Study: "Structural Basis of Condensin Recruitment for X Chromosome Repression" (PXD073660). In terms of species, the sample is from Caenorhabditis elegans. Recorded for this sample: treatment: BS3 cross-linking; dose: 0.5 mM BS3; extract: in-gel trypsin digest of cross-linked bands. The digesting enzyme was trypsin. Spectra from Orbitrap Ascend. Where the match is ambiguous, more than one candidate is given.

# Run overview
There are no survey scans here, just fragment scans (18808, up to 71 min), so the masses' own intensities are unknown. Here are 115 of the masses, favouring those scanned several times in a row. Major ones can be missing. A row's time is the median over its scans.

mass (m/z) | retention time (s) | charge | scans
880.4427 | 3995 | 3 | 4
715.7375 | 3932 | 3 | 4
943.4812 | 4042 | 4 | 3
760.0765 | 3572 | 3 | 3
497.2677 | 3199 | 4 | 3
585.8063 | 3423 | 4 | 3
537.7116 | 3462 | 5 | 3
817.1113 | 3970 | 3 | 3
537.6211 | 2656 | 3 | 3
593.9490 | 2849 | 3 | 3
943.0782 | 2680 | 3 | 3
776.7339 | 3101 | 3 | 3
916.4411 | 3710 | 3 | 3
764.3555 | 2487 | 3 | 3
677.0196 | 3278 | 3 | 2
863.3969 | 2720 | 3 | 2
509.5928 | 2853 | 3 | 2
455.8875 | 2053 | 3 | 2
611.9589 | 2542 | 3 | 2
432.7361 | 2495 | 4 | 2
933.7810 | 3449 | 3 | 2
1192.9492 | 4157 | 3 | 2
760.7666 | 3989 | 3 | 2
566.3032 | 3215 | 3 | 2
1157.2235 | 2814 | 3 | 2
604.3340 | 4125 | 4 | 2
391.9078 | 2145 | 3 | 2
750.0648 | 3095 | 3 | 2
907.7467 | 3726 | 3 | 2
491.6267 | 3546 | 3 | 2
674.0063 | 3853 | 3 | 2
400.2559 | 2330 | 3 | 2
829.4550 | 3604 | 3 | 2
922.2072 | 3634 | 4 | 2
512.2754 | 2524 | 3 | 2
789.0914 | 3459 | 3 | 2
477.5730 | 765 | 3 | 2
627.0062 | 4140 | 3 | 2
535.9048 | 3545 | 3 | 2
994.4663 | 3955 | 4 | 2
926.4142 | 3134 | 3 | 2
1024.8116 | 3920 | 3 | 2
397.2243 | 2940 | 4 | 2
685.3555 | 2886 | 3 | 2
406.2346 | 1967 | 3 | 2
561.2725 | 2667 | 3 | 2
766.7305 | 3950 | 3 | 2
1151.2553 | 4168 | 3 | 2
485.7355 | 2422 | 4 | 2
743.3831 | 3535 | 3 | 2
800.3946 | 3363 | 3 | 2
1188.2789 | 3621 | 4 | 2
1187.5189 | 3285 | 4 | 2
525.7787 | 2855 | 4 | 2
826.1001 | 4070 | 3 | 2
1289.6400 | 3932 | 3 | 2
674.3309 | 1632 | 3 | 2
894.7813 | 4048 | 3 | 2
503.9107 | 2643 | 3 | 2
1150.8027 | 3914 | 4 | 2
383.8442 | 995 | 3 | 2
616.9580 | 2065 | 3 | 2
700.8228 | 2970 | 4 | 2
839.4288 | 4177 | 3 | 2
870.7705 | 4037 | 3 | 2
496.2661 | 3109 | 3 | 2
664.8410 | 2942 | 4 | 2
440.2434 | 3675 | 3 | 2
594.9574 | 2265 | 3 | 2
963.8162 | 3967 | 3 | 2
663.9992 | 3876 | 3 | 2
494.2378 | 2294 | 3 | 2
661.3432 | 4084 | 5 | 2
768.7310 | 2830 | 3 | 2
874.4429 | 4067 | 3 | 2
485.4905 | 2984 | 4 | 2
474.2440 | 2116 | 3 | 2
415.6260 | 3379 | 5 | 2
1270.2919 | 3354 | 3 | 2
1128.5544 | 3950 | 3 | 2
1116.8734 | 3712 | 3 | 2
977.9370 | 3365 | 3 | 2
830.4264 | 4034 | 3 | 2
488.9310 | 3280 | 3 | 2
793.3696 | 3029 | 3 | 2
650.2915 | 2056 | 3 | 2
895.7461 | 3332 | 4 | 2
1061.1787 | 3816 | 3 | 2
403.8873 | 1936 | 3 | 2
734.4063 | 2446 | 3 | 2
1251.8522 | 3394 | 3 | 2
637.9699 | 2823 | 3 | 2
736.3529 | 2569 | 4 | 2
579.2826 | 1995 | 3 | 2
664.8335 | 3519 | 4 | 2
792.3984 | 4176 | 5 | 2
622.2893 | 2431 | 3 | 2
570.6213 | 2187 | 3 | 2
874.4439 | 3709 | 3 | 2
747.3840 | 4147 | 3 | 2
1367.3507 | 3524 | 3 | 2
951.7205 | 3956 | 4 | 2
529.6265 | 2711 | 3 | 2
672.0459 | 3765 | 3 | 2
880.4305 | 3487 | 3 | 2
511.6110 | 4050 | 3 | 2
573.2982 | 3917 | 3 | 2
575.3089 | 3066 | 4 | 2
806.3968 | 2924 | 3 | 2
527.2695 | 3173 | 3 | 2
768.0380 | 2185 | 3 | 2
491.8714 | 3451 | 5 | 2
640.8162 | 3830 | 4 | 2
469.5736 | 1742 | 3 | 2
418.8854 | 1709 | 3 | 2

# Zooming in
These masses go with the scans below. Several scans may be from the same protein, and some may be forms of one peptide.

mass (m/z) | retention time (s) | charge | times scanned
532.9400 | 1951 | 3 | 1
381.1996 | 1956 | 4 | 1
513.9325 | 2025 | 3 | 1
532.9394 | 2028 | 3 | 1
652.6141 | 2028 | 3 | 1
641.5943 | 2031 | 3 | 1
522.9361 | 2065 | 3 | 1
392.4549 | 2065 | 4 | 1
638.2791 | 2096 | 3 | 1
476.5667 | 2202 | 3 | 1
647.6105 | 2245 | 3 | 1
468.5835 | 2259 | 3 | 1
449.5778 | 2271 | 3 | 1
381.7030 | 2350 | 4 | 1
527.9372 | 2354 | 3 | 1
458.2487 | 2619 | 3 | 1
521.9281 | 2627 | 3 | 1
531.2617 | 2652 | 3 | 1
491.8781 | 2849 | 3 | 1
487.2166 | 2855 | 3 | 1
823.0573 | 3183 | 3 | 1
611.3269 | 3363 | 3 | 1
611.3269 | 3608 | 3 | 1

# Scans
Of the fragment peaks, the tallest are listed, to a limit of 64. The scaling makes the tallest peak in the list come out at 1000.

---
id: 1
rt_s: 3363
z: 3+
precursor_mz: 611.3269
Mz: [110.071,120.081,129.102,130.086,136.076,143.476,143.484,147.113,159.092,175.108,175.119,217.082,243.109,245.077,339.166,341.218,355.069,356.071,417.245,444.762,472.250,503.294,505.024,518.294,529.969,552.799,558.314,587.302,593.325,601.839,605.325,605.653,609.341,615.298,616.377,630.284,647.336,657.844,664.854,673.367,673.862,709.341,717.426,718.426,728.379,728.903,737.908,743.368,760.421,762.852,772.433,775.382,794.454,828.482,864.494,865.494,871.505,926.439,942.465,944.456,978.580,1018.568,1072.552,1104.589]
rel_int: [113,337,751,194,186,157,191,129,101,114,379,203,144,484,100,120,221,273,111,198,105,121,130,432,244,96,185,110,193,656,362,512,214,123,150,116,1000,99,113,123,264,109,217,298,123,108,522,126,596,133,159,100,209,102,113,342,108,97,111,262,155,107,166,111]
Fragment annotation:
175.119,y(1)
217.082,a(2)
245.077,b(2)
417.245,y(3)
444.762,y(7)^2
518.294,y(4)
529.969,y(13)^3
552.799,y(9)^2
587.302,a(5)
593.325,b(10)^2
605.325,precursor-H2O^3
605.653,precursor-NH3^3
609.341,y(10)^2
615.298,b(5)
647.336,y(5)
657.844,b(11)^2
664.854,y(11)-H2O^2
673.862,y(11)^2
728.379,b(6)
728.903,y(12)-H2O^2
737.908,y(12)^2
760.421,y(6)
794.454,y(13)^2
926.439,b(8)-H2O
944.456,b(8)
1072.552,b(9)
1104.589,y(9)
Sequence: DEIKELTDKIETLER
Assignment confidence: almost certain
Close rivals: none

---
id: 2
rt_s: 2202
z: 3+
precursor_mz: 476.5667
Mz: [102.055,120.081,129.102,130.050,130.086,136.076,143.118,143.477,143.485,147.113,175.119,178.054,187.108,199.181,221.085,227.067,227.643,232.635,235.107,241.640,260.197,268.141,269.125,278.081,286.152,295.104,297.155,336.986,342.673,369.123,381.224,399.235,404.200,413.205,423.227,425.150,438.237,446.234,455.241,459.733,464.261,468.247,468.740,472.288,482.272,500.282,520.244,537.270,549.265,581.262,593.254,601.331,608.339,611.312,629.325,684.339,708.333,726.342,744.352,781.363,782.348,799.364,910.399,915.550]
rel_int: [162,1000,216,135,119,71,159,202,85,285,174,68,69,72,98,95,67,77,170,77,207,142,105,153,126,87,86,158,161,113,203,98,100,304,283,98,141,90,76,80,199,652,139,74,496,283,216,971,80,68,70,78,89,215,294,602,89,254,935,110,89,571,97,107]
Fragment annotation:
102.055,a(1)
120.081,imm(F)
129.102,y(1)-H2O
130.086,y(1)-NH3
147.113,y(1)
241.640,b(4)-H2O^2
260.197,y(2)
268.141,b(2)-H2O
269.125,b(2)-NH3
278.081,int. NM(diox)
286.152,b(2)
342.673,y(5)^2
381.224,b(3)-H2O
399.235,b(3)
423.227,y(3)
425.150,int. FNM(diox)
472.288,a(4)
482.272,b(4)-H2O
500.282,b(4)
520.244,y(4)-NH3
537.270,y(4)
601.331,a(5)
611.312,b(5)-H2O
629.325,b(5)
684.339,y(5)
726.342,b(6)-H2O
744.352,b(6)
799.364,y(6)
910.399,y(7)-H2O
Sequence: ERITEDFNM(diox)LK
Assignment confidence: highly likely
Close rivals: none

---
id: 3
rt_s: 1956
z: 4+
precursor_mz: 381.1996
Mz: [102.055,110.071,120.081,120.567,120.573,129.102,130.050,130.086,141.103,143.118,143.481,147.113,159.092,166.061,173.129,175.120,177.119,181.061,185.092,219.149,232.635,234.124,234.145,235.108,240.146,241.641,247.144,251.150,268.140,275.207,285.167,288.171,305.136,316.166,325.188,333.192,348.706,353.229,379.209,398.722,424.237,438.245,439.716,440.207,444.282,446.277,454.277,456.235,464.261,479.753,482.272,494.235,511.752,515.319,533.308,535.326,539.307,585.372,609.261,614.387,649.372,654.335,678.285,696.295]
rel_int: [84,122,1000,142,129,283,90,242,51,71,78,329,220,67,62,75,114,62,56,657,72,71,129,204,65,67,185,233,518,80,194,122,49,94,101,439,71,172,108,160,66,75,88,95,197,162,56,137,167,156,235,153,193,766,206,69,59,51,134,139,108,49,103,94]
Fragment annotation:
102.055,a(1)
120.081,imm(F)
129.102,y(1)-H2O
130.086,y(1)-NH3
147.113,y(1)
232.635,b(4)-H2O^2
241.641,b(4)^2
268.140,b(2)-H2O
275.207,y(2)
325.188,y(5)^2
353.229,int. RIT(-h2o)
398.722,y(6)^2
424.237,y(7)-CH4SO^2
454.277,a(4)
456.235,y(7)^2
464.261,b(4)-H2O
482.272,b(4)
494.235,b(8)^2
511.752,y(8)-H2O^2
535.326,y(4)
585.372,y(5)-CH4SO
649.372,y(5)
Sequence: ERIT(-h2o)EDFNM(ox)LKK
Assignment confidence: less likely
Close rivals: E(-h2o)RITEDFNM(ox)LKK (less likely); ERITE(-h2o)DFNM(ox)LKK (less likely)
The site of the modification is ambiguous.

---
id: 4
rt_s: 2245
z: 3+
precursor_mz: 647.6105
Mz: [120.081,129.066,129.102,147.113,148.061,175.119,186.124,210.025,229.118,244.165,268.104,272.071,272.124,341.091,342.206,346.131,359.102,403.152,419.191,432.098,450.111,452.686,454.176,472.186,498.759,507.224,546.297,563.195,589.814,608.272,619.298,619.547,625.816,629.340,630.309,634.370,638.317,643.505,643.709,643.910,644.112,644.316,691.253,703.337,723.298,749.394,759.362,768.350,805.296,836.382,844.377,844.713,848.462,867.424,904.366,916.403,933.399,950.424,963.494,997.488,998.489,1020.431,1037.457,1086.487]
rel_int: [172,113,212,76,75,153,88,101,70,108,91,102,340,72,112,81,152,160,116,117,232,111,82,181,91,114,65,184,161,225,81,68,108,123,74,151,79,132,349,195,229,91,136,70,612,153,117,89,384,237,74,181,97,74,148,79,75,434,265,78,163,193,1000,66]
Fragment annotation:
129.102,y(1)-H2O
147.113,y(1)
229.118,int. LD
272.071,b(2)-H2O
432.098,b(3)-H2O
450.111,b(3)
507.224,y(4)
563.195,b(4)
608.272,y(5)
691.253,b(5)
723.298,y(6)
805.296,b(6)
836.382,y(7)
904.366,b(7)
933.399,y(8)-NH3
950.424,y(8)
1020.431,y(9)-NH3
1037.457,y(9)
Sequence: (ac)-SC(cam)C(cam)IQNVSNLDTC(cam)EAK
Assignment confidence: highly likely
Close rivals: none

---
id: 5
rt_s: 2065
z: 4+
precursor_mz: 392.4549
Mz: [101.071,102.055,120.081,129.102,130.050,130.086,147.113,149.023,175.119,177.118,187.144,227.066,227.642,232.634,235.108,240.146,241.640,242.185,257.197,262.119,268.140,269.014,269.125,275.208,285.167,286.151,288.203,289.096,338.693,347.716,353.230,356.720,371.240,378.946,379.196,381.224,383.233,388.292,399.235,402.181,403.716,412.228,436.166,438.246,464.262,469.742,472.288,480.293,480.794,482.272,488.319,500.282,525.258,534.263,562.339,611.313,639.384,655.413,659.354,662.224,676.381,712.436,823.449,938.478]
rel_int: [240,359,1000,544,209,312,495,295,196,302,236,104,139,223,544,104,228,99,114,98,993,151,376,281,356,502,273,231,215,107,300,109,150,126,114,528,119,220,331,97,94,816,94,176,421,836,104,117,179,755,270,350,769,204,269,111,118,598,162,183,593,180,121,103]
Fragment annotation: no assignments
Sequence: no peptide assigned

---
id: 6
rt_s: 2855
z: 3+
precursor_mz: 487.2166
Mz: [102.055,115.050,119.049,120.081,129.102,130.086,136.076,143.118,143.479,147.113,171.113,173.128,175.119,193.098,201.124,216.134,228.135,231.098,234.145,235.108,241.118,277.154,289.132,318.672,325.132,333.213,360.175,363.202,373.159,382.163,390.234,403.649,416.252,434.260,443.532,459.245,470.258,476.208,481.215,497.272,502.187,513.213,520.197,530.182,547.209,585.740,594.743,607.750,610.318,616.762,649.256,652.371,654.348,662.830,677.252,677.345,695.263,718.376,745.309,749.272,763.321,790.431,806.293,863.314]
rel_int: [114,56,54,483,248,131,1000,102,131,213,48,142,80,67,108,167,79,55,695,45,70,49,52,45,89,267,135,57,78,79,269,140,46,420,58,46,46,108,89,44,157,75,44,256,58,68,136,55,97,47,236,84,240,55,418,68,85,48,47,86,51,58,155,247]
Fragment annotation:
102.055,imm(E)
115.050,b(2)
120.081,imm(F)
129.102,y(1)-H2O
130.086,y(1)-NH3
136.076,imm(Y)
143.118,int. GL-CO
147.113,y(1)
171.113,int. GL
173.128,int. TV-CO
201.124,int. TV
216.134,y(2)-H2O
228.135,b(3)
234.145,y(2)
277.154,int. LY
318.672,y(6)-H2O^2
333.213,y(3)
416.252,y(4)-H2O
434.260,y(4)
481.215,precursor-H2O^3
502.187,a(5)
530.182,b(5)
607.750,y(10)-H2O^2
616.762,y(10)^2
649.256,a(6)
654.348,y(6)
677.252,b(6)
806.293,b(7)
863.314,b(8)
Sequence: GGLYDFEGYTVSK with an aluminium ion in place of three protons (+23.958 Da); the site is not settled
Assignment confidence: highly likely
Close rivals: none

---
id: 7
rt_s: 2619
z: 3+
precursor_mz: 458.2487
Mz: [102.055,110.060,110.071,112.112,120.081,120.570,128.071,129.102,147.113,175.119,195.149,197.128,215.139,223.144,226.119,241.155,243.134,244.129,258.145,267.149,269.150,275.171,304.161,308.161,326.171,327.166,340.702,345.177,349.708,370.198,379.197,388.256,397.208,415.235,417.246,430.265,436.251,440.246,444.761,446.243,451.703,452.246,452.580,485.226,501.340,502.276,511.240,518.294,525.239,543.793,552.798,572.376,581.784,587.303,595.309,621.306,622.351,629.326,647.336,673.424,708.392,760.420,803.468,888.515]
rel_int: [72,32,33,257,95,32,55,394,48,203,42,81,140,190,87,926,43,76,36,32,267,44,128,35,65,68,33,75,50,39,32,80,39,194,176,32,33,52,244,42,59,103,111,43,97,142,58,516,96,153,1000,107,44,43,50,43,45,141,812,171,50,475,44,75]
Against scan 1, this peptide measures about 459.23 Da lighter. Recurring here: scan 1's y(1), y(3), y(4), y(5), y(6), y(7)^2 and y(9)^2. Shifted by that mass: scan 1's b(6) to 269.150 (b(2) here), b(8) to 485.226 (b(4) here).
Fragment annotation:
102.055,imm(E)
128.071,a(1)
175.119,y(1)
197.128,int. LT-H2O
215.139,int. LT
241.155,a(2)
243.134,int. IE
244.129,int. DK
269.150,b(2)
304.161,y(2)
327.166,int. TDK-H2O
345.177,int. TDK
370.198,b(3)
417.246,y(3)
436.251,y(7)-NH3^2
444.761,y(7)^2
452.246,precursor-H2O^3
452.580,precursor-H2O^3 M+1
485.226,b(4)
502.276,y(8)^2
518.294,y(4)
543.793,y(9)-H2O^2
552.798,y(9)^2
595.309,b(5)-H2O
629.326,y(5)-H2O
647.336,y(5)
708.392,b(6)-H2O
760.420,y(6)
888.515,y(7)
Sequence: (+26)-ELTDKIETLER
Assignment confidence: more likely than not
Close rivals: none

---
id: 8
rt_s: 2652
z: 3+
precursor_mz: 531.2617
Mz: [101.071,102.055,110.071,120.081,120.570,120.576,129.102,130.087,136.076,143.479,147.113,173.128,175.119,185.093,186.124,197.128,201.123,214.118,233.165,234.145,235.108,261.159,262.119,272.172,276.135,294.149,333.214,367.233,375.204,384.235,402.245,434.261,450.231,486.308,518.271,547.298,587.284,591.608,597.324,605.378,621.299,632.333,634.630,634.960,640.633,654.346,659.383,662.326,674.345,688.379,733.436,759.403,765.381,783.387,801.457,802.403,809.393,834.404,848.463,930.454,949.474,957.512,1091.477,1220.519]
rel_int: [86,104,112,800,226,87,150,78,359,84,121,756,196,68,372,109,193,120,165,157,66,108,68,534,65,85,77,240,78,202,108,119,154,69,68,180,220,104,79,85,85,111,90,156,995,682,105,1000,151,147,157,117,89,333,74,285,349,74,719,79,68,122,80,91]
Relative to scan 6, the neutral mass is about 132.14 Da heavier. Shared peaks include scan 6's y(1), y(2), y(3), y(4) and y(6).
Fragment annotation:
102.055,imm(E)
120.081,imm(F)
129.102,a(1)
130.087,y(1)-NH3
136.076,b(3)^2
147.113,y(1)
186.124,a(2)
214.118,b(2)
234.145,y(2)
333.214,y(3)
434.261,y(4)
597.324,y(5)
654.346,y(6)
765.381,y(7)-H2O
783.387,y(7)
930.454,y(8)
Sequence: K(fo)GGLYDFEGYTVSK
Assignment confidence: about even
Close rivals: (fo)-KGGLYDFEGYTVSK (less likely)
The site of the modification is ambiguous.

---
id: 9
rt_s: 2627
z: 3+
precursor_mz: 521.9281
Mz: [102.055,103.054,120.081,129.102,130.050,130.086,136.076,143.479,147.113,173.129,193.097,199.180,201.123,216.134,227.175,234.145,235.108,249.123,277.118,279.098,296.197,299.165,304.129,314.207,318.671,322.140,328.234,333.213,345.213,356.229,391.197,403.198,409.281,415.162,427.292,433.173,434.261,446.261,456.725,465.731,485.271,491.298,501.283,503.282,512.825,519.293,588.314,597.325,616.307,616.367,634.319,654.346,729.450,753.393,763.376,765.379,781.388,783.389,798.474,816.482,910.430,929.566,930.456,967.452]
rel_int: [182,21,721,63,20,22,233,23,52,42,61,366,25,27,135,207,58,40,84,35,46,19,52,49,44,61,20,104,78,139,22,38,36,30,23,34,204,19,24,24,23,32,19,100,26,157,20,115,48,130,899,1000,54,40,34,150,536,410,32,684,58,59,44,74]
Relative to scan 6, the neutral mass is about 104.13 Da heavier. Shared peaks include scan 6's y(1), y(2), y(3), y(4) and y(6). Shifted by that mass: scan 6's b(5) to 634.319 (b(6) here), b(6) to 781.388 (b(7) here), b(7) to 910.430 (b(8) here), b(8) to 967.452 (b(9) here).
Fragment annotation:
102.055,imm(E)
120.081,imm(F)
129.102,y(1)-H2O
130.086,y(1)-NH3
136.076,imm(Y)
147.113,y(1)
173.129,int. TV-CO
201.123,int. TV
216.134,y(2)-H2O
234.145,y(2)
249.123,int. FE-CO
277.118,int. FE
279.098,int. YD
299.165,y(5)^2
304.129,int. GYT-H2O
318.671,y(6)-H2O^2
322.140,int. GYT
328.234,a(4)
333.213,y(3)
356.229,b(4)
391.197,b(7)^2
434.261,y(4)
456.725,y(8)-H2O^2
465.731,y(8)^2
491.298,a(5)
501.283,b(5)-H2O
519.293,b(5)
597.325,y(5)
616.307,b(6)-H2O
634.319,b(6)
654.346,y(6)
753.393,a(7)
763.376,b(7)-H2O
765.379,y(7)-H2O
781.388,b(7)
783.389,y(7)
910.430,b(8)
930.456,y(8)
967.452,b(9)
Sequence: KGGLYDFEGYTVSK
Assignment confidence: almost certain
Close rivals: none

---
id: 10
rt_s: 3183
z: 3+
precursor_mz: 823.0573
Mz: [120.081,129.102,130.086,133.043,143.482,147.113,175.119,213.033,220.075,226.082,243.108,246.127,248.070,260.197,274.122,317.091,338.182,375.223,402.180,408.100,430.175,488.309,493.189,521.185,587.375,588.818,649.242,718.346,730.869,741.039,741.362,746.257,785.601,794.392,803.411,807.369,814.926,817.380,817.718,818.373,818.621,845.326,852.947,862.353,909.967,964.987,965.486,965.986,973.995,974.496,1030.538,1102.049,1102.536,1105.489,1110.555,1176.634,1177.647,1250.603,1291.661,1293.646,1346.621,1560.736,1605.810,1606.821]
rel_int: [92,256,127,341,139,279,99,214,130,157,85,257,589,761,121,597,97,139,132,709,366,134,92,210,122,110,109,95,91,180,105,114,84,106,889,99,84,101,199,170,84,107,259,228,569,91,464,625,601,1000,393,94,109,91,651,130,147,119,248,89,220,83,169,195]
Fragment annotation:
129.102,y(1)-H2O
130.086,y(1)-NH3
133.043,imm(C(cam))
147.113,y(1)
220.075,a(2)
243.108,int. QN
246.127,int. C(cam)I-CO
248.070,b(2)
260.197,y(2)
274.122,int. C(cam)I
375.223,y(3)
402.180,int. C(cam)IQ
408.100,b(3)
488.309,y(4)
493.189,a(4)
521.185,b(4)
587.375,y(5)
588.818,y(10)^2
649.242,b(5)
746.257,b(6)-NH3
803.411,y(14)^2
817.380,precursor-NH3^3
817.718,precursor-NH3^3 M+1
845.326,b(7)-NH3
852.947,y(15)^2
862.353,b(7)
909.967,y(16)^2
964.987,y(17)-H2O^2
965.486,y(17)-NH3^2
965.986,y(17)-NH3^2 M+1
973.995,y(17)^2
974.496,y(17)^2 M+1
1030.538,y(18)^2
1102.049,y(19)-NH3^2
1110.555,y(19)^2
1176.634,y(10)
1177.647,y(10) M+1
1291.661,y(11)
1605.810,y(14)
1606.821,y(14) M+1
Sequence: SC(cam)C(cam)IQNVSNLDTC(cam)EAKVLDIK
Assignment confidence: almost certain
Close rivals: none

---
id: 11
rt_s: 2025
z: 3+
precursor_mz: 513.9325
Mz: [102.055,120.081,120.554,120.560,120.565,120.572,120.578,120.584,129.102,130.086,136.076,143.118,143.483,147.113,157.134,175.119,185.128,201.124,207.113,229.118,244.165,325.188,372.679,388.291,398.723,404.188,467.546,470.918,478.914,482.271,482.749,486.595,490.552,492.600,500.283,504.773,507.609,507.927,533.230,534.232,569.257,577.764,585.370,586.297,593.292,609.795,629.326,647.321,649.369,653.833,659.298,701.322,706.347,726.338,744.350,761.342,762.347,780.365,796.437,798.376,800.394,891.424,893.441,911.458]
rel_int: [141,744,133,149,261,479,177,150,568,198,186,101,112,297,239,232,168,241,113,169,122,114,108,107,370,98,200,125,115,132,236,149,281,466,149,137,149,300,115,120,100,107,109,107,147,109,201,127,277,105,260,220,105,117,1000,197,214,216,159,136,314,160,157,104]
Compared with scan 2, this peptide measures about 112.10 Da heavier. The peaks in common include that scan's b(4), b(5), b(6) and y(1). Moved by the same mass, divided by the ion's charge: that scan's y(4) to 649.369 (y(5) here), y(5) to 796.437 (y(6) here), y(5)^2 to 398.723 (y(6)^2 here), y(6) to 911.458 (y(7) here).
Fragment annotation:
102.055,a(1)
120.081,imm(F)
129.102,y(1)-H2O
130.086,y(1)-NH3
147.113,y(1)
325.188,y(5)^2
372.679,b(6)^2
388.291,y(3)
398.723,y(6)^2
470.918,y(11)^3
482.271,b(4)-H2O
492.600,precursor-CH4SO^3
500.283,b(4)
507.927,precursor-H2O^3
585.370,y(5)-CH4SO
629.326,b(5)
649.369,y(5)
726.338,b(6)-H2O
744.350,b(6)
796.437,y(6)
891.424,b(7)
911.458,y(7)
Sequence: ERITEDFNM(ox)LKK
Assignment confidence: almost certain
Close rivals: none

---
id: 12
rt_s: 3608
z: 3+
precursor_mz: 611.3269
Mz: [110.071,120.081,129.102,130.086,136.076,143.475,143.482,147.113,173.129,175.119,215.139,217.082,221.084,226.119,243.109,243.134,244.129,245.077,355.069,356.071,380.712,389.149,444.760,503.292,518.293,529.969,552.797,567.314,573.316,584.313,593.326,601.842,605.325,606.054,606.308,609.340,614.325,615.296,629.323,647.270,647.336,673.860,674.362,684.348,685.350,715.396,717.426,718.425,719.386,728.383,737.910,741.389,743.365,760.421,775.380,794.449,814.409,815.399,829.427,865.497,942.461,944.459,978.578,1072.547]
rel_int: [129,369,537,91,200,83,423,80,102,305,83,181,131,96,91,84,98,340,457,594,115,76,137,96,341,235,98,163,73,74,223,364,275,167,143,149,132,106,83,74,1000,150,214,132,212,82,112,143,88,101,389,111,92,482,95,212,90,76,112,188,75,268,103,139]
The same precursor as scan 1, but 4 min later. Shared peaks include that scan's y(6), y(7)^2, y(9)^2, y(10)^2, y(11)^2, y(12)^2, y(13)^2 and y(13)^3.
Fragment annotation:
175.119,y(1)
215.139,int. LT
217.082,a(2)
243.134,int. EI
244.129,int. DK
245.077,b(2)
380.712,y(6)^2
444.760,y(7)^2
518.293,y(4)
529.969,y(13)^3
552.797,y(9)^2
584.313,b(10)-H2O^2
593.326,b(10)^2
605.325,precursor-H2O^3
609.340,y(10)^2
615.296,b(5)
629.323,y(5)-H2O
647.336,y(5)
673.860,y(11)^2
674.362,y(11)^2 M+1
728.383,b(6)
737.910,y(12)^2
760.421,y(6)
794.449,y(13)^2
829.427,b(7)
944.459,b(8)
1072.547,b(9)
Sequence: DEIKELTDKIETLER
Assignment confidence: almost certain
Close rivals: none

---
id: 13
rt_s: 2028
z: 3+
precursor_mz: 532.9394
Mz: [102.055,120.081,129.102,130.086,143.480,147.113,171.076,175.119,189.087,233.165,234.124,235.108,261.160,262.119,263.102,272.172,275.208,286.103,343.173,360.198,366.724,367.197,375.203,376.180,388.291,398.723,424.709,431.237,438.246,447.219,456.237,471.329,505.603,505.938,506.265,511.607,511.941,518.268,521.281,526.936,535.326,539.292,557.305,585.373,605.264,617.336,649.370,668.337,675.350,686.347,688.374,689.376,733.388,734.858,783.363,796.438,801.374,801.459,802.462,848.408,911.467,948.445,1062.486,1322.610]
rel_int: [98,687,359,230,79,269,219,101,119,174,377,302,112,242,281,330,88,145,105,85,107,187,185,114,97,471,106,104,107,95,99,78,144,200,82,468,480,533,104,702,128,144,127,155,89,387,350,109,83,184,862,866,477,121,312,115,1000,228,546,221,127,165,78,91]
Relative to scan 11, the neutral mass is about 57.02 Da heavier. Recurring here: scan 11's y(1), y(3), y(5), y(6), y(6)^2 and y(7). Moved by the same mass: scan 11's b(4) to 557.305, b(5) to 686.347, b(6) to 801.374, b(7) to 948.445.
Fragment annotation:
102.055,imm(E)
120.081,imm(F)
129.102,y(1)-H2O
130.086,y(1)-NH3
147.113,y(1)
275.208,y(2)
343.173,b(2)
366.724,y(6)-CH4SO^2
388.291,y(3)
398.723,y(6)^2
438.246,b(3)-H2O
456.237,y(7)^2
471.329,y(4)-CH4SO
511.607,precursor-CH4SO^3
511.941,precursor-CH4SO^3 M+1
526.936,precursor-H2O^3
535.326,y(4)
539.292,b(4)-H2O
557.305,b(4)
585.373,y(5)-CH4SO
605.264,b(9)^2
649.370,y(5)
668.337,b(5)-H2O
686.347,b(5)
783.363,b(6)-H2O
796.438,y(6)
801.374,b(6)
911.467,y(7)
948.445,b(7)
1062.486,b(8)
1322.610,b(10)
Sequence: E(cam)RITEDFNM(ox)LKK
Assignment confidence: about even
Close rivals: (cam)-ERITEDFNM(ox)LKK (less likely)
The site of the modification is ambiguous.

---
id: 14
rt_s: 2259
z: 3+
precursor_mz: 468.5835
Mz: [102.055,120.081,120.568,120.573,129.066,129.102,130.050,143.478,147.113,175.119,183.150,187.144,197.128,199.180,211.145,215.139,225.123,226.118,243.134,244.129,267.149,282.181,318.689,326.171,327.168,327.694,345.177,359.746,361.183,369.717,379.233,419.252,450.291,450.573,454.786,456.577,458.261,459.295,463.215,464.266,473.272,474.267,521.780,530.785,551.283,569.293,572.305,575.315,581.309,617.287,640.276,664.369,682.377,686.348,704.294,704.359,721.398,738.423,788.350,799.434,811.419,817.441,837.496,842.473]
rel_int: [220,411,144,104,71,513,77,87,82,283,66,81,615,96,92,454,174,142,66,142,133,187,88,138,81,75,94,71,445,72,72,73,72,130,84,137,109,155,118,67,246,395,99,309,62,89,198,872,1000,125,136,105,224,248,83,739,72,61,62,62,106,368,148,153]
Fragment annotation:
102.055,a(1)
175.119,y(1)
215.139,a(2)
225.123,b(2)-H2O
243.134,b(2)
244.129,int. DK
326.171,b(3)-H2O
327.168,int. TDK-H2O
345.177,int. TDK
361.183,y(2)
458.261,int. LTDK
464.266,y(7)-H2O^2
473.272,y(7)^2
474.267,y(3)
521.780,y(8)-H2O^2
530.785,y(8)^2
569.293,b(5)-H2O
572.305,y(9)-H2O^2
575.315,y(4)
581.309,y(9)^2
682.377,b(6)-H2O
686.348,y(5)-H2O
704.359,y(5)
799.434,y(6)-H2O
811.419,b(7)-H2O
817.441,y(6)
Sequence: ELTDKIETLE(cam)R
Assignment confidence: highly likely
Close rivals: none

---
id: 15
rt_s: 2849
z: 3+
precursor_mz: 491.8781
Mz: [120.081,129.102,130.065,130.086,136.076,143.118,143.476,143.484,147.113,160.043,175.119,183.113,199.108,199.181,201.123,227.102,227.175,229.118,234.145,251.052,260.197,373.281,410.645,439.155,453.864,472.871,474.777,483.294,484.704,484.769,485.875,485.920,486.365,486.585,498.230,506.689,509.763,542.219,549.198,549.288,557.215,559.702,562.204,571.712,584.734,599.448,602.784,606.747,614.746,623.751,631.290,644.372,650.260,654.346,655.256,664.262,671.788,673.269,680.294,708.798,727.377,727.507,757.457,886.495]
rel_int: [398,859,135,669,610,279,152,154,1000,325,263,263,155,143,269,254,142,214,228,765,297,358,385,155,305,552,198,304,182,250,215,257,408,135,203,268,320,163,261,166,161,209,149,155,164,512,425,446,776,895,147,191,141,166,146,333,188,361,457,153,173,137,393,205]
Relative to scan 6, this peptide measures about 13.98 Da heavier. The peaks in common include scan 6's y(1), y(2) and y(6). Shifted by that mass, divided by the ion's charge: that scan's y(10)^2 to 623.751.
Fragment annotation:
120.081,imm(F)
129.102,y(1)-H2O
130.086,y(1)-NH3
136.076,imm(Y)
147.113,y(1)
234.145,y(2)
453.864,y(11)^3
472.871,y(12)^3
484.704,y(8)^2
485.875,precursor-H2O^3
542.219,y(9)^2
614.746,y(10)-H2O^2
623.751,y(10)^2
654.346,y(6)
680.294,y(11)^2
708.798,y(12)^2
Sequence: GGLYDFEGYTVSK + a calcium ion in place of two protons (+37.947 Da) (site open)
Assignment confidence: highly likely
Close rivals: none

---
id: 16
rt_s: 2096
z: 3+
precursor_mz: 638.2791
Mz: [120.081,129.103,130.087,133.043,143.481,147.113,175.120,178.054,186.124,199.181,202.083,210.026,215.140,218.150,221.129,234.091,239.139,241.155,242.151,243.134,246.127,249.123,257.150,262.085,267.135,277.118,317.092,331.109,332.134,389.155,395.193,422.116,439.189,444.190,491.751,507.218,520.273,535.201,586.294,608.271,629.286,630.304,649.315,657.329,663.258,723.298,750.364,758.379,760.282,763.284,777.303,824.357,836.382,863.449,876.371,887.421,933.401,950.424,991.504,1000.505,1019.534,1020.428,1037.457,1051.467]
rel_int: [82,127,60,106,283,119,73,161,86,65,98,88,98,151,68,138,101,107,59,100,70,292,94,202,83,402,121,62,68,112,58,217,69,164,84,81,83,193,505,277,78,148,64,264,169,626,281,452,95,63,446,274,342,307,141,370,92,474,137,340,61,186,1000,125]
Relative to scan 4, this peptide measures about 27.99 Da lighter. Recurring here: that scan's y(1), y(5), y(6), y(7), y(8) and y(9). Shifted by that mass: that scan's b(3) to 422.116, b(4) to 535.201, b(5) to 663.258, b(6) to 777.303, b(7) to 876.371.
Fragment annotation:
129.103,y(1)-H2O
130.087,y(1)-NH3
133.043,imm(C(cam))
147.113,y(1)
202.083,int. SN
218.150,y(2)
234.091,a(2)
242.151,int. IQ
262.085,b(2)
422.116,b(3)
535.201,b(4)
608.271,y(5)
663.258,b(5)
723.298,y(6)
760.282,b(6)-NH3
777.303,b(6)
836.382,y(7)
876.371,b(7)
933.401,y(8)-NH3
950.424,y(8)
1020.428,y(9)-NH3
1037.457,y(9)
Sequence: SC(pam)C(cam)IQNVSNLDTC(cam)EAK
Assignment confidence: more likely than not
Close rivals: none

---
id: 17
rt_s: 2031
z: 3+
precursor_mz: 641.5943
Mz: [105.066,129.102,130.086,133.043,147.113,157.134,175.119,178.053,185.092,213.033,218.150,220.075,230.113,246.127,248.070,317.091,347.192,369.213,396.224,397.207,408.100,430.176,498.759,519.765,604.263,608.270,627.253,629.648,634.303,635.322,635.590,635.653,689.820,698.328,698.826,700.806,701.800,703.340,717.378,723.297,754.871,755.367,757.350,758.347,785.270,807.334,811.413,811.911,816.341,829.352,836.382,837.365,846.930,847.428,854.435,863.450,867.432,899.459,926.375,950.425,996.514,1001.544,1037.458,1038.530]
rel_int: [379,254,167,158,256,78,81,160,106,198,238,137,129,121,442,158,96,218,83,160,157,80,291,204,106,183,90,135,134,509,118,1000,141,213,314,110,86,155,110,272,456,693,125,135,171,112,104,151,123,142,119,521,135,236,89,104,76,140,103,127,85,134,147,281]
Fragment annotation: no assignments
Sequence: unassigned

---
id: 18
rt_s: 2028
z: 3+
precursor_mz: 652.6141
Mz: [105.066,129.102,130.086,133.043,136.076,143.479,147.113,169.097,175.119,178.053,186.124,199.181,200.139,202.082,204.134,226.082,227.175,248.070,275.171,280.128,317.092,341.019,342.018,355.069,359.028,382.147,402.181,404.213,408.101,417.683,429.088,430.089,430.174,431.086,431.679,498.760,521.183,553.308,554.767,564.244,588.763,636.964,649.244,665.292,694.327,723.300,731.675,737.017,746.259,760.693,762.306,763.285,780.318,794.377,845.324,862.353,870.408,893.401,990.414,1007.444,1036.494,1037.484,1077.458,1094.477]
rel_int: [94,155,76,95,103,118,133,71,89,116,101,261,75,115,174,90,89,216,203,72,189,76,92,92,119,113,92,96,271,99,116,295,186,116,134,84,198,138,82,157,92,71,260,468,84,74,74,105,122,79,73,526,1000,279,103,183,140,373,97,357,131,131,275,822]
Compared with scan 10, this peptide measures about 511.33 Da lighter. The peaks in common include scan 10's b(2), b(3), b(4), b(5), b(7) and y(1). Shifted by that mass: scan 10's y(10) to 665.292 (y(5) here), y(11) to 780.318 (y(6) here), y(14) to 1094.477 (y(9) here).
Fragment annotation:
129.102,y(1)-H2O
130.086,y(1)-NH3
133.043,imm(C(cam))
147.113,y(1)
200.139,y(2)-H2O
202.082,int. SN
248.070,b(2)
382.147,y(6)-NH3^2
402.181,int. C(cam)IQ
404.213,y(3)
408.101,b(3)
521.183,b(4)
564.244,y(4)
588.763,y(10)-NH3^2
649.244,b(5)
665.292,y(5)
746.259,b(6)-NH3
762.306,y(6)-H2O
763.285,b(6)
780.318,y(6)
845.324,b(7)-NH3
862.353,b(7)
893.401,y(7)
990.414,y(8)-NH3
1007.444,y(8)
1077.458,y(9)-NH3
1094.477,y(9)
Sequence: SC(cam)C(cam)IQNVSNLDTC(cam)E(cam)AK
Assignment confidence: about even
Close rivals: SC(cam)C(cam)IQNVSNLDTC(cam)EAK(cam) (less likely)
The site of the modification is ambiguous.

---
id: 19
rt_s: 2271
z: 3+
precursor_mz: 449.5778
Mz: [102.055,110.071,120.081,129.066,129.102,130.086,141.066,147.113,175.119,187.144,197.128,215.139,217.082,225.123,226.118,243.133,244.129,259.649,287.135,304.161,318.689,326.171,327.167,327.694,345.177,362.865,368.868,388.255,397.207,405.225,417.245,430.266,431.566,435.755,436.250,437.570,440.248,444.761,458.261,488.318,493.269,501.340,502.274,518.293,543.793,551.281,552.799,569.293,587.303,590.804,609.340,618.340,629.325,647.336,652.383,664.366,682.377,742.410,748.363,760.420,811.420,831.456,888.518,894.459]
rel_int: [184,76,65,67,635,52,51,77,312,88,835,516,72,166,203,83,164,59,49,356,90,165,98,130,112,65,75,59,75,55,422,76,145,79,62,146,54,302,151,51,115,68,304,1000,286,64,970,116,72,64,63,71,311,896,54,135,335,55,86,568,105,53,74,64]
Relative to scan 14, this peptide measures about 57.02 Da lighter. Recurring here: scan 14's b(2) and y(1). Moved by the same mass: that scan's y(2) to 304.161, y(3) to 417.245, y(4) to 518.293, y(5) to 647.336, y(6) to 760.420.
Fragment annotation:
102.055,a(1)
175.119,y(1)
215.139,a(2)
217.082,int. TD
225.123,b(2)-H2O
243.133,b(2)
244.129,int. DK
259.649,y(4)^2
287.135,y(2)-NH3
304.161,y(2)
326.171,b(3)-H2O
327.167,int. TDK-H2O
345.177,int. TDK
368.868,y(9)^3
417.245,y(3)
435.755,y(7)-H2O^2
436.250,y(7)-NH3^2
444.761,y(7)^2
458.261,int. LTDK
493.269,y(8)-H2O^2
502.274,y(8)^2
518.293,y(4)
543.793,y(9)-H2O^2
552.799,y(9)^2
569.293,b(5)-H2O
587.303,b(5)
609.340,y(10)^2
629.325,y(5)-H2O
647.336,y(5)
682.377,b(6)-H2O
742.410,y(6)-H2O
760.420,y(6)
811.420,b(7)-H2O
888.518,y(7)
Sequence: ELTDKIETLER
Assignment confidence: almost certain
Close rivals: none

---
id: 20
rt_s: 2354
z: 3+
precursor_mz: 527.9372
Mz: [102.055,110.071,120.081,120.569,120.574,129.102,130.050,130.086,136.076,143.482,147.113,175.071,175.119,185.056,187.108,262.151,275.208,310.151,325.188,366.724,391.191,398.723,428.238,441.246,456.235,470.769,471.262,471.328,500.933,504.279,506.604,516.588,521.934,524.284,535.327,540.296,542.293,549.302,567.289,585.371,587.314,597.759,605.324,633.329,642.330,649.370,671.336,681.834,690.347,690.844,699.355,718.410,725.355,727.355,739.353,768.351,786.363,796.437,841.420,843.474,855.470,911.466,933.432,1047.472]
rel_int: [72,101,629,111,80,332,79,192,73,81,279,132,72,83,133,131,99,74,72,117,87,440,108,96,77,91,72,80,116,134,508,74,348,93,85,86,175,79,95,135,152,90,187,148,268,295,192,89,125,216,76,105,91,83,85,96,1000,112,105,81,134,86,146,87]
Relative to scan 11, the neutral mass is about 42.01 Da heavier. The peaks in common include that scan's y(1), y(5), y(5)^2, y(6), y(6)^2 and y(7). Shifted by that mass: that scan's b(4) to 542.293, b(5) to 671.336, b(6) to 786.363, b(7) to 933.432.
Fragment annotation:
102.055,imm(E)
120.081,imm(F)
129.102,y(1)-H2O
130.086,y(1)-NH3
147.113,y(1)
275.208,y(2)
310.151,b(2)-H2O
325.188,y(5)^2
366.724,y(6)-CH4SO^2
398.723,y(6)^2
441.246,b(3)
456.235,y(7)^2
471.328,y(4)-CH4SO
506.604,precursor-CH4SO^3
521.934,precursor-H2O^3
524.284,b(4)-H2O
535.327,y(4)
542.293,b(4)
585.371,y(5)-CH4SO
597.759,b(9)^2
649.370,y(5)
671.336,b(5)
768.351,b(6)-H2O
786.363,b(6)
796.437,y(6)
911.466,y(7)
933.432,b(7)
1047.472,b(8)
Sequence: (ac)-ERITEDFNM(ox)LKK
Assignment confidence: highly likely
Close rivals: none

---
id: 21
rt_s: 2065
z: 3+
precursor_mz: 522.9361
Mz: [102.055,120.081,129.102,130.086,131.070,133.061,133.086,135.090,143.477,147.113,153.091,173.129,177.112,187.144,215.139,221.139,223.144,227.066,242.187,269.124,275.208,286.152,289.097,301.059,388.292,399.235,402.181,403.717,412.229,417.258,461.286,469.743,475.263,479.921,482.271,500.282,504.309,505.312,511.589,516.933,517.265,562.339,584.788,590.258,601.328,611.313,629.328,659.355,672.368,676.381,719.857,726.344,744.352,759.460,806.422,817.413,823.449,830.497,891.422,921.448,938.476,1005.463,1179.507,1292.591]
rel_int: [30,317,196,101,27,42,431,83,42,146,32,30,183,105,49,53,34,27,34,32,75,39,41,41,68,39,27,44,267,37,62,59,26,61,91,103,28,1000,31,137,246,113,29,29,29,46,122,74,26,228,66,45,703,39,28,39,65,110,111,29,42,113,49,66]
Fragment annotation: no assignments
Sequence: unknown

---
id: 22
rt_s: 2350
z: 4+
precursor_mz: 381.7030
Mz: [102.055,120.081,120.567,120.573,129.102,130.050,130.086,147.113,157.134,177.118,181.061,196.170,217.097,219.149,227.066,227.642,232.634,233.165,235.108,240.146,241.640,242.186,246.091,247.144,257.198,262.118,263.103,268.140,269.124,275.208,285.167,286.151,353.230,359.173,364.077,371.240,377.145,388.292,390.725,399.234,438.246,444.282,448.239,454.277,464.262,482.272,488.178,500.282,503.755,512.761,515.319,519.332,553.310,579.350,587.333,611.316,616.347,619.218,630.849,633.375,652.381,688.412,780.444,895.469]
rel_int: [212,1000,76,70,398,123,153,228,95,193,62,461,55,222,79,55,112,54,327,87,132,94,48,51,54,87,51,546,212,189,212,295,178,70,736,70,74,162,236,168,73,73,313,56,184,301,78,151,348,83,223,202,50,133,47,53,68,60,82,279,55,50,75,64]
Compared with scan 11, the neutral mass is about 15.99 Da lighter. Shared peaks include that scan's b(4), y(1) and y(3). Shifted by that mass, divided by the ion's charge: scan 11's y(5) to 633.375, y(6) to 780.444, y(6)^2 to 390.725, y(7) to 895.469.
Fragment annotation:
102.055,a(1)
120.081,imm(F)
129.102,y(1)-H2O
130.086,y(1)-NH3
147.113,y(1)
235.108,int. DF-CO
241.640,b(4)-H2O^2
242.186,int. LK
246.091,int. NM
257.198,y(2)-H2O
262.118,int. FN
263.103,int. DF
268.140,b(2)-H2O
269.124,b(2)-NH3
275.208,y(2)
286.151,b(2)
359.173,int. NML
371.240,a(3)
377.145,int. DFN
388.292,y(3)
390.725,y(6)^2
399.234,b(3)
448.239,y(7)^2
482.272,b(4)-H2O
500.282,b(4)
503.755,y(8)-H2O^2
512.761,y(8)^2
519.332,y(4)
611.316,b(5)-H2O
616.347,y(5)-NH3
633.375,y(5)
780.444,y(6)
895.469,y(7)
Sequence: ERITEDFNMLKK
Assignment confidence: almost certain
Close rivals: none

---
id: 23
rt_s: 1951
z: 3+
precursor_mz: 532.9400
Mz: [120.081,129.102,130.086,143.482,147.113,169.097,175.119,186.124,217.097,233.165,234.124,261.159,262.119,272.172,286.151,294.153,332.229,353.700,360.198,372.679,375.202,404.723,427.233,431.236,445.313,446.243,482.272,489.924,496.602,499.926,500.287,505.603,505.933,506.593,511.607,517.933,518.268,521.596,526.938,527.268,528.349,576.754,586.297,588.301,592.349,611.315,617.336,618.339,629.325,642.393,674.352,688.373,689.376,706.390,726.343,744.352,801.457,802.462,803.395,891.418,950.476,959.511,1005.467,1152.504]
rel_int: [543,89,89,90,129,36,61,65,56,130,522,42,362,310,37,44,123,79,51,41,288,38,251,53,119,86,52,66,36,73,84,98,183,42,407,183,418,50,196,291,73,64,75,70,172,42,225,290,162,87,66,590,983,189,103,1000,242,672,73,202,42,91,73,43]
Compared with scan 11, the neutral mass is about 57.02 Da heavier. Recurring here: that scan's b(4), b(5), b(6), b(6)^2, b(7) and y(1). Moved by the same mass, divided by the ion's charge: that scan's y(3) to 445.313, y(5) to 706.390, y(5)^2 to 353.700, y(6)^2 to 427.233, y(11)^3 to 489.924.
Fragment annotation:
120.081,imm(F)
129.102,y(1)-H2O
130.086,y(1)-NH3
147.113,y(1)
234.124,int. FN-CO
262.119,int. FN
286.151,b(2)
332.229,y(2)
353.700,y(5)^2
372.679,b(6)^2
427.233,y(6)^2
445.313,y(3)
446.243,int. M(ox)LK(cam)
482.272,b(4)-H2O
489.924,y(11)^3
500.287,b(4)
511.607,precursor-CH4SO^3
526.938,precursor-H2O^3
527.268,precursor-NH3^3
528.349,y(4)-CH4SO
576.754,b(9)^2
592.349,y(4)
611.315,b(5)-H2O
629.325,b(5)
642.393,y(5)-CH4SO
706.390,y(5)
726.343,b(6)-H2O
744.352,b(6)
891.418,b(7)
950.476,y(7)-H2O
1005.467,b(8)
1152.504,b(9)
Sequence: ERITEDFNM(ox)LK(cam)K
Assignment confidence: highly likely
Close rivals: none

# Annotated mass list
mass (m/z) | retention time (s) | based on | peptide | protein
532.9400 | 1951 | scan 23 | ERITEDFNM(ox)LK(cam)K | mix-1
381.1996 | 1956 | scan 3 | ERIT(-h2o)EDFNM(ox)LKK (site uncertain) | mix-1
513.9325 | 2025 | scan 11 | ERITEDFNM(ox)LKK | mix-1
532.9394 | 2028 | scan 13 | E(cam)RITEDFNM(ox)LKK (uncertain) | mix-1, if the peptide is right
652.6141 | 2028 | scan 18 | SC(cam)C(cam)IQNVSNLDTC(cam)E(cam)AK (uncertain) | mix-1, if the peptide is right
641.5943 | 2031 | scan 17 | unknown | -
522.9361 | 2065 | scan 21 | unknown | -
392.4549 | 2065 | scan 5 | unknown | -
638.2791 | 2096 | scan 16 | SC(pam)C(cam)IQNVSNLDTC(cam)EAK (uncertain) | mix-1, if the peptide is right
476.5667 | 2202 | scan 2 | ERITEDFNM(diox)LK | mix-1
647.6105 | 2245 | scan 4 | (ac)-SC(cam)C(cam)IQNVSNLDTC(cam)EAK | mix-1
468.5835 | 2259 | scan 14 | ELTDKIETLE(cam)R | mix-1
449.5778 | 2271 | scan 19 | ELTDKIETLER | mix-1
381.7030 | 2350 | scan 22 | ERITEDFNMLKK | mix-1
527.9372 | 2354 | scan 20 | (ac)-ERITEDFNM(ox)LKK | mix-1
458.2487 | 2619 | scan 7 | (+26)-ELTDKIETLER (uncertain) | mix-1, if the peptide is right
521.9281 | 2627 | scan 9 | KGGLYDFEGYTVSK | mix-1
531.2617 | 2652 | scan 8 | K(fo)GGLYDFEGYTVSK (site uncertain) | mix-1
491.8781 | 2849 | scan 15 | GGLYDFEGYTVSK with a calcium ion in place of two protons (+37.947 Da); the site is not settled | mix-1
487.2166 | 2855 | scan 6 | GGLYDFEGYTVSK and an aluminium ion in place of three protons (+23.958 Da), position not fixed by the fragments | mix-1
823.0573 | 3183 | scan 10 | SC(cam)C(cam)IQNVSNLDTC(cam)EAKVLDIK | mix-1
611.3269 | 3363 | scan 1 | DEIKELTDKIETLER | mix-1
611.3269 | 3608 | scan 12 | DEIKELTDKIETLER | mix-1

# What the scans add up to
- Scans 1, 2, 3, 4, 6, 8, 9, 10, 11, 12, 14, 15, 19, 20, 22 and 23: 8 peptides of Mitotic chromosome and X-chromosome-associated protein mix-1 (mix-1, Q09591). These scans cover residues 966-979, 982-1017 and 1021-1032 of its 1244 residues. Scans 7, 13, 16 and 18 may belong here too.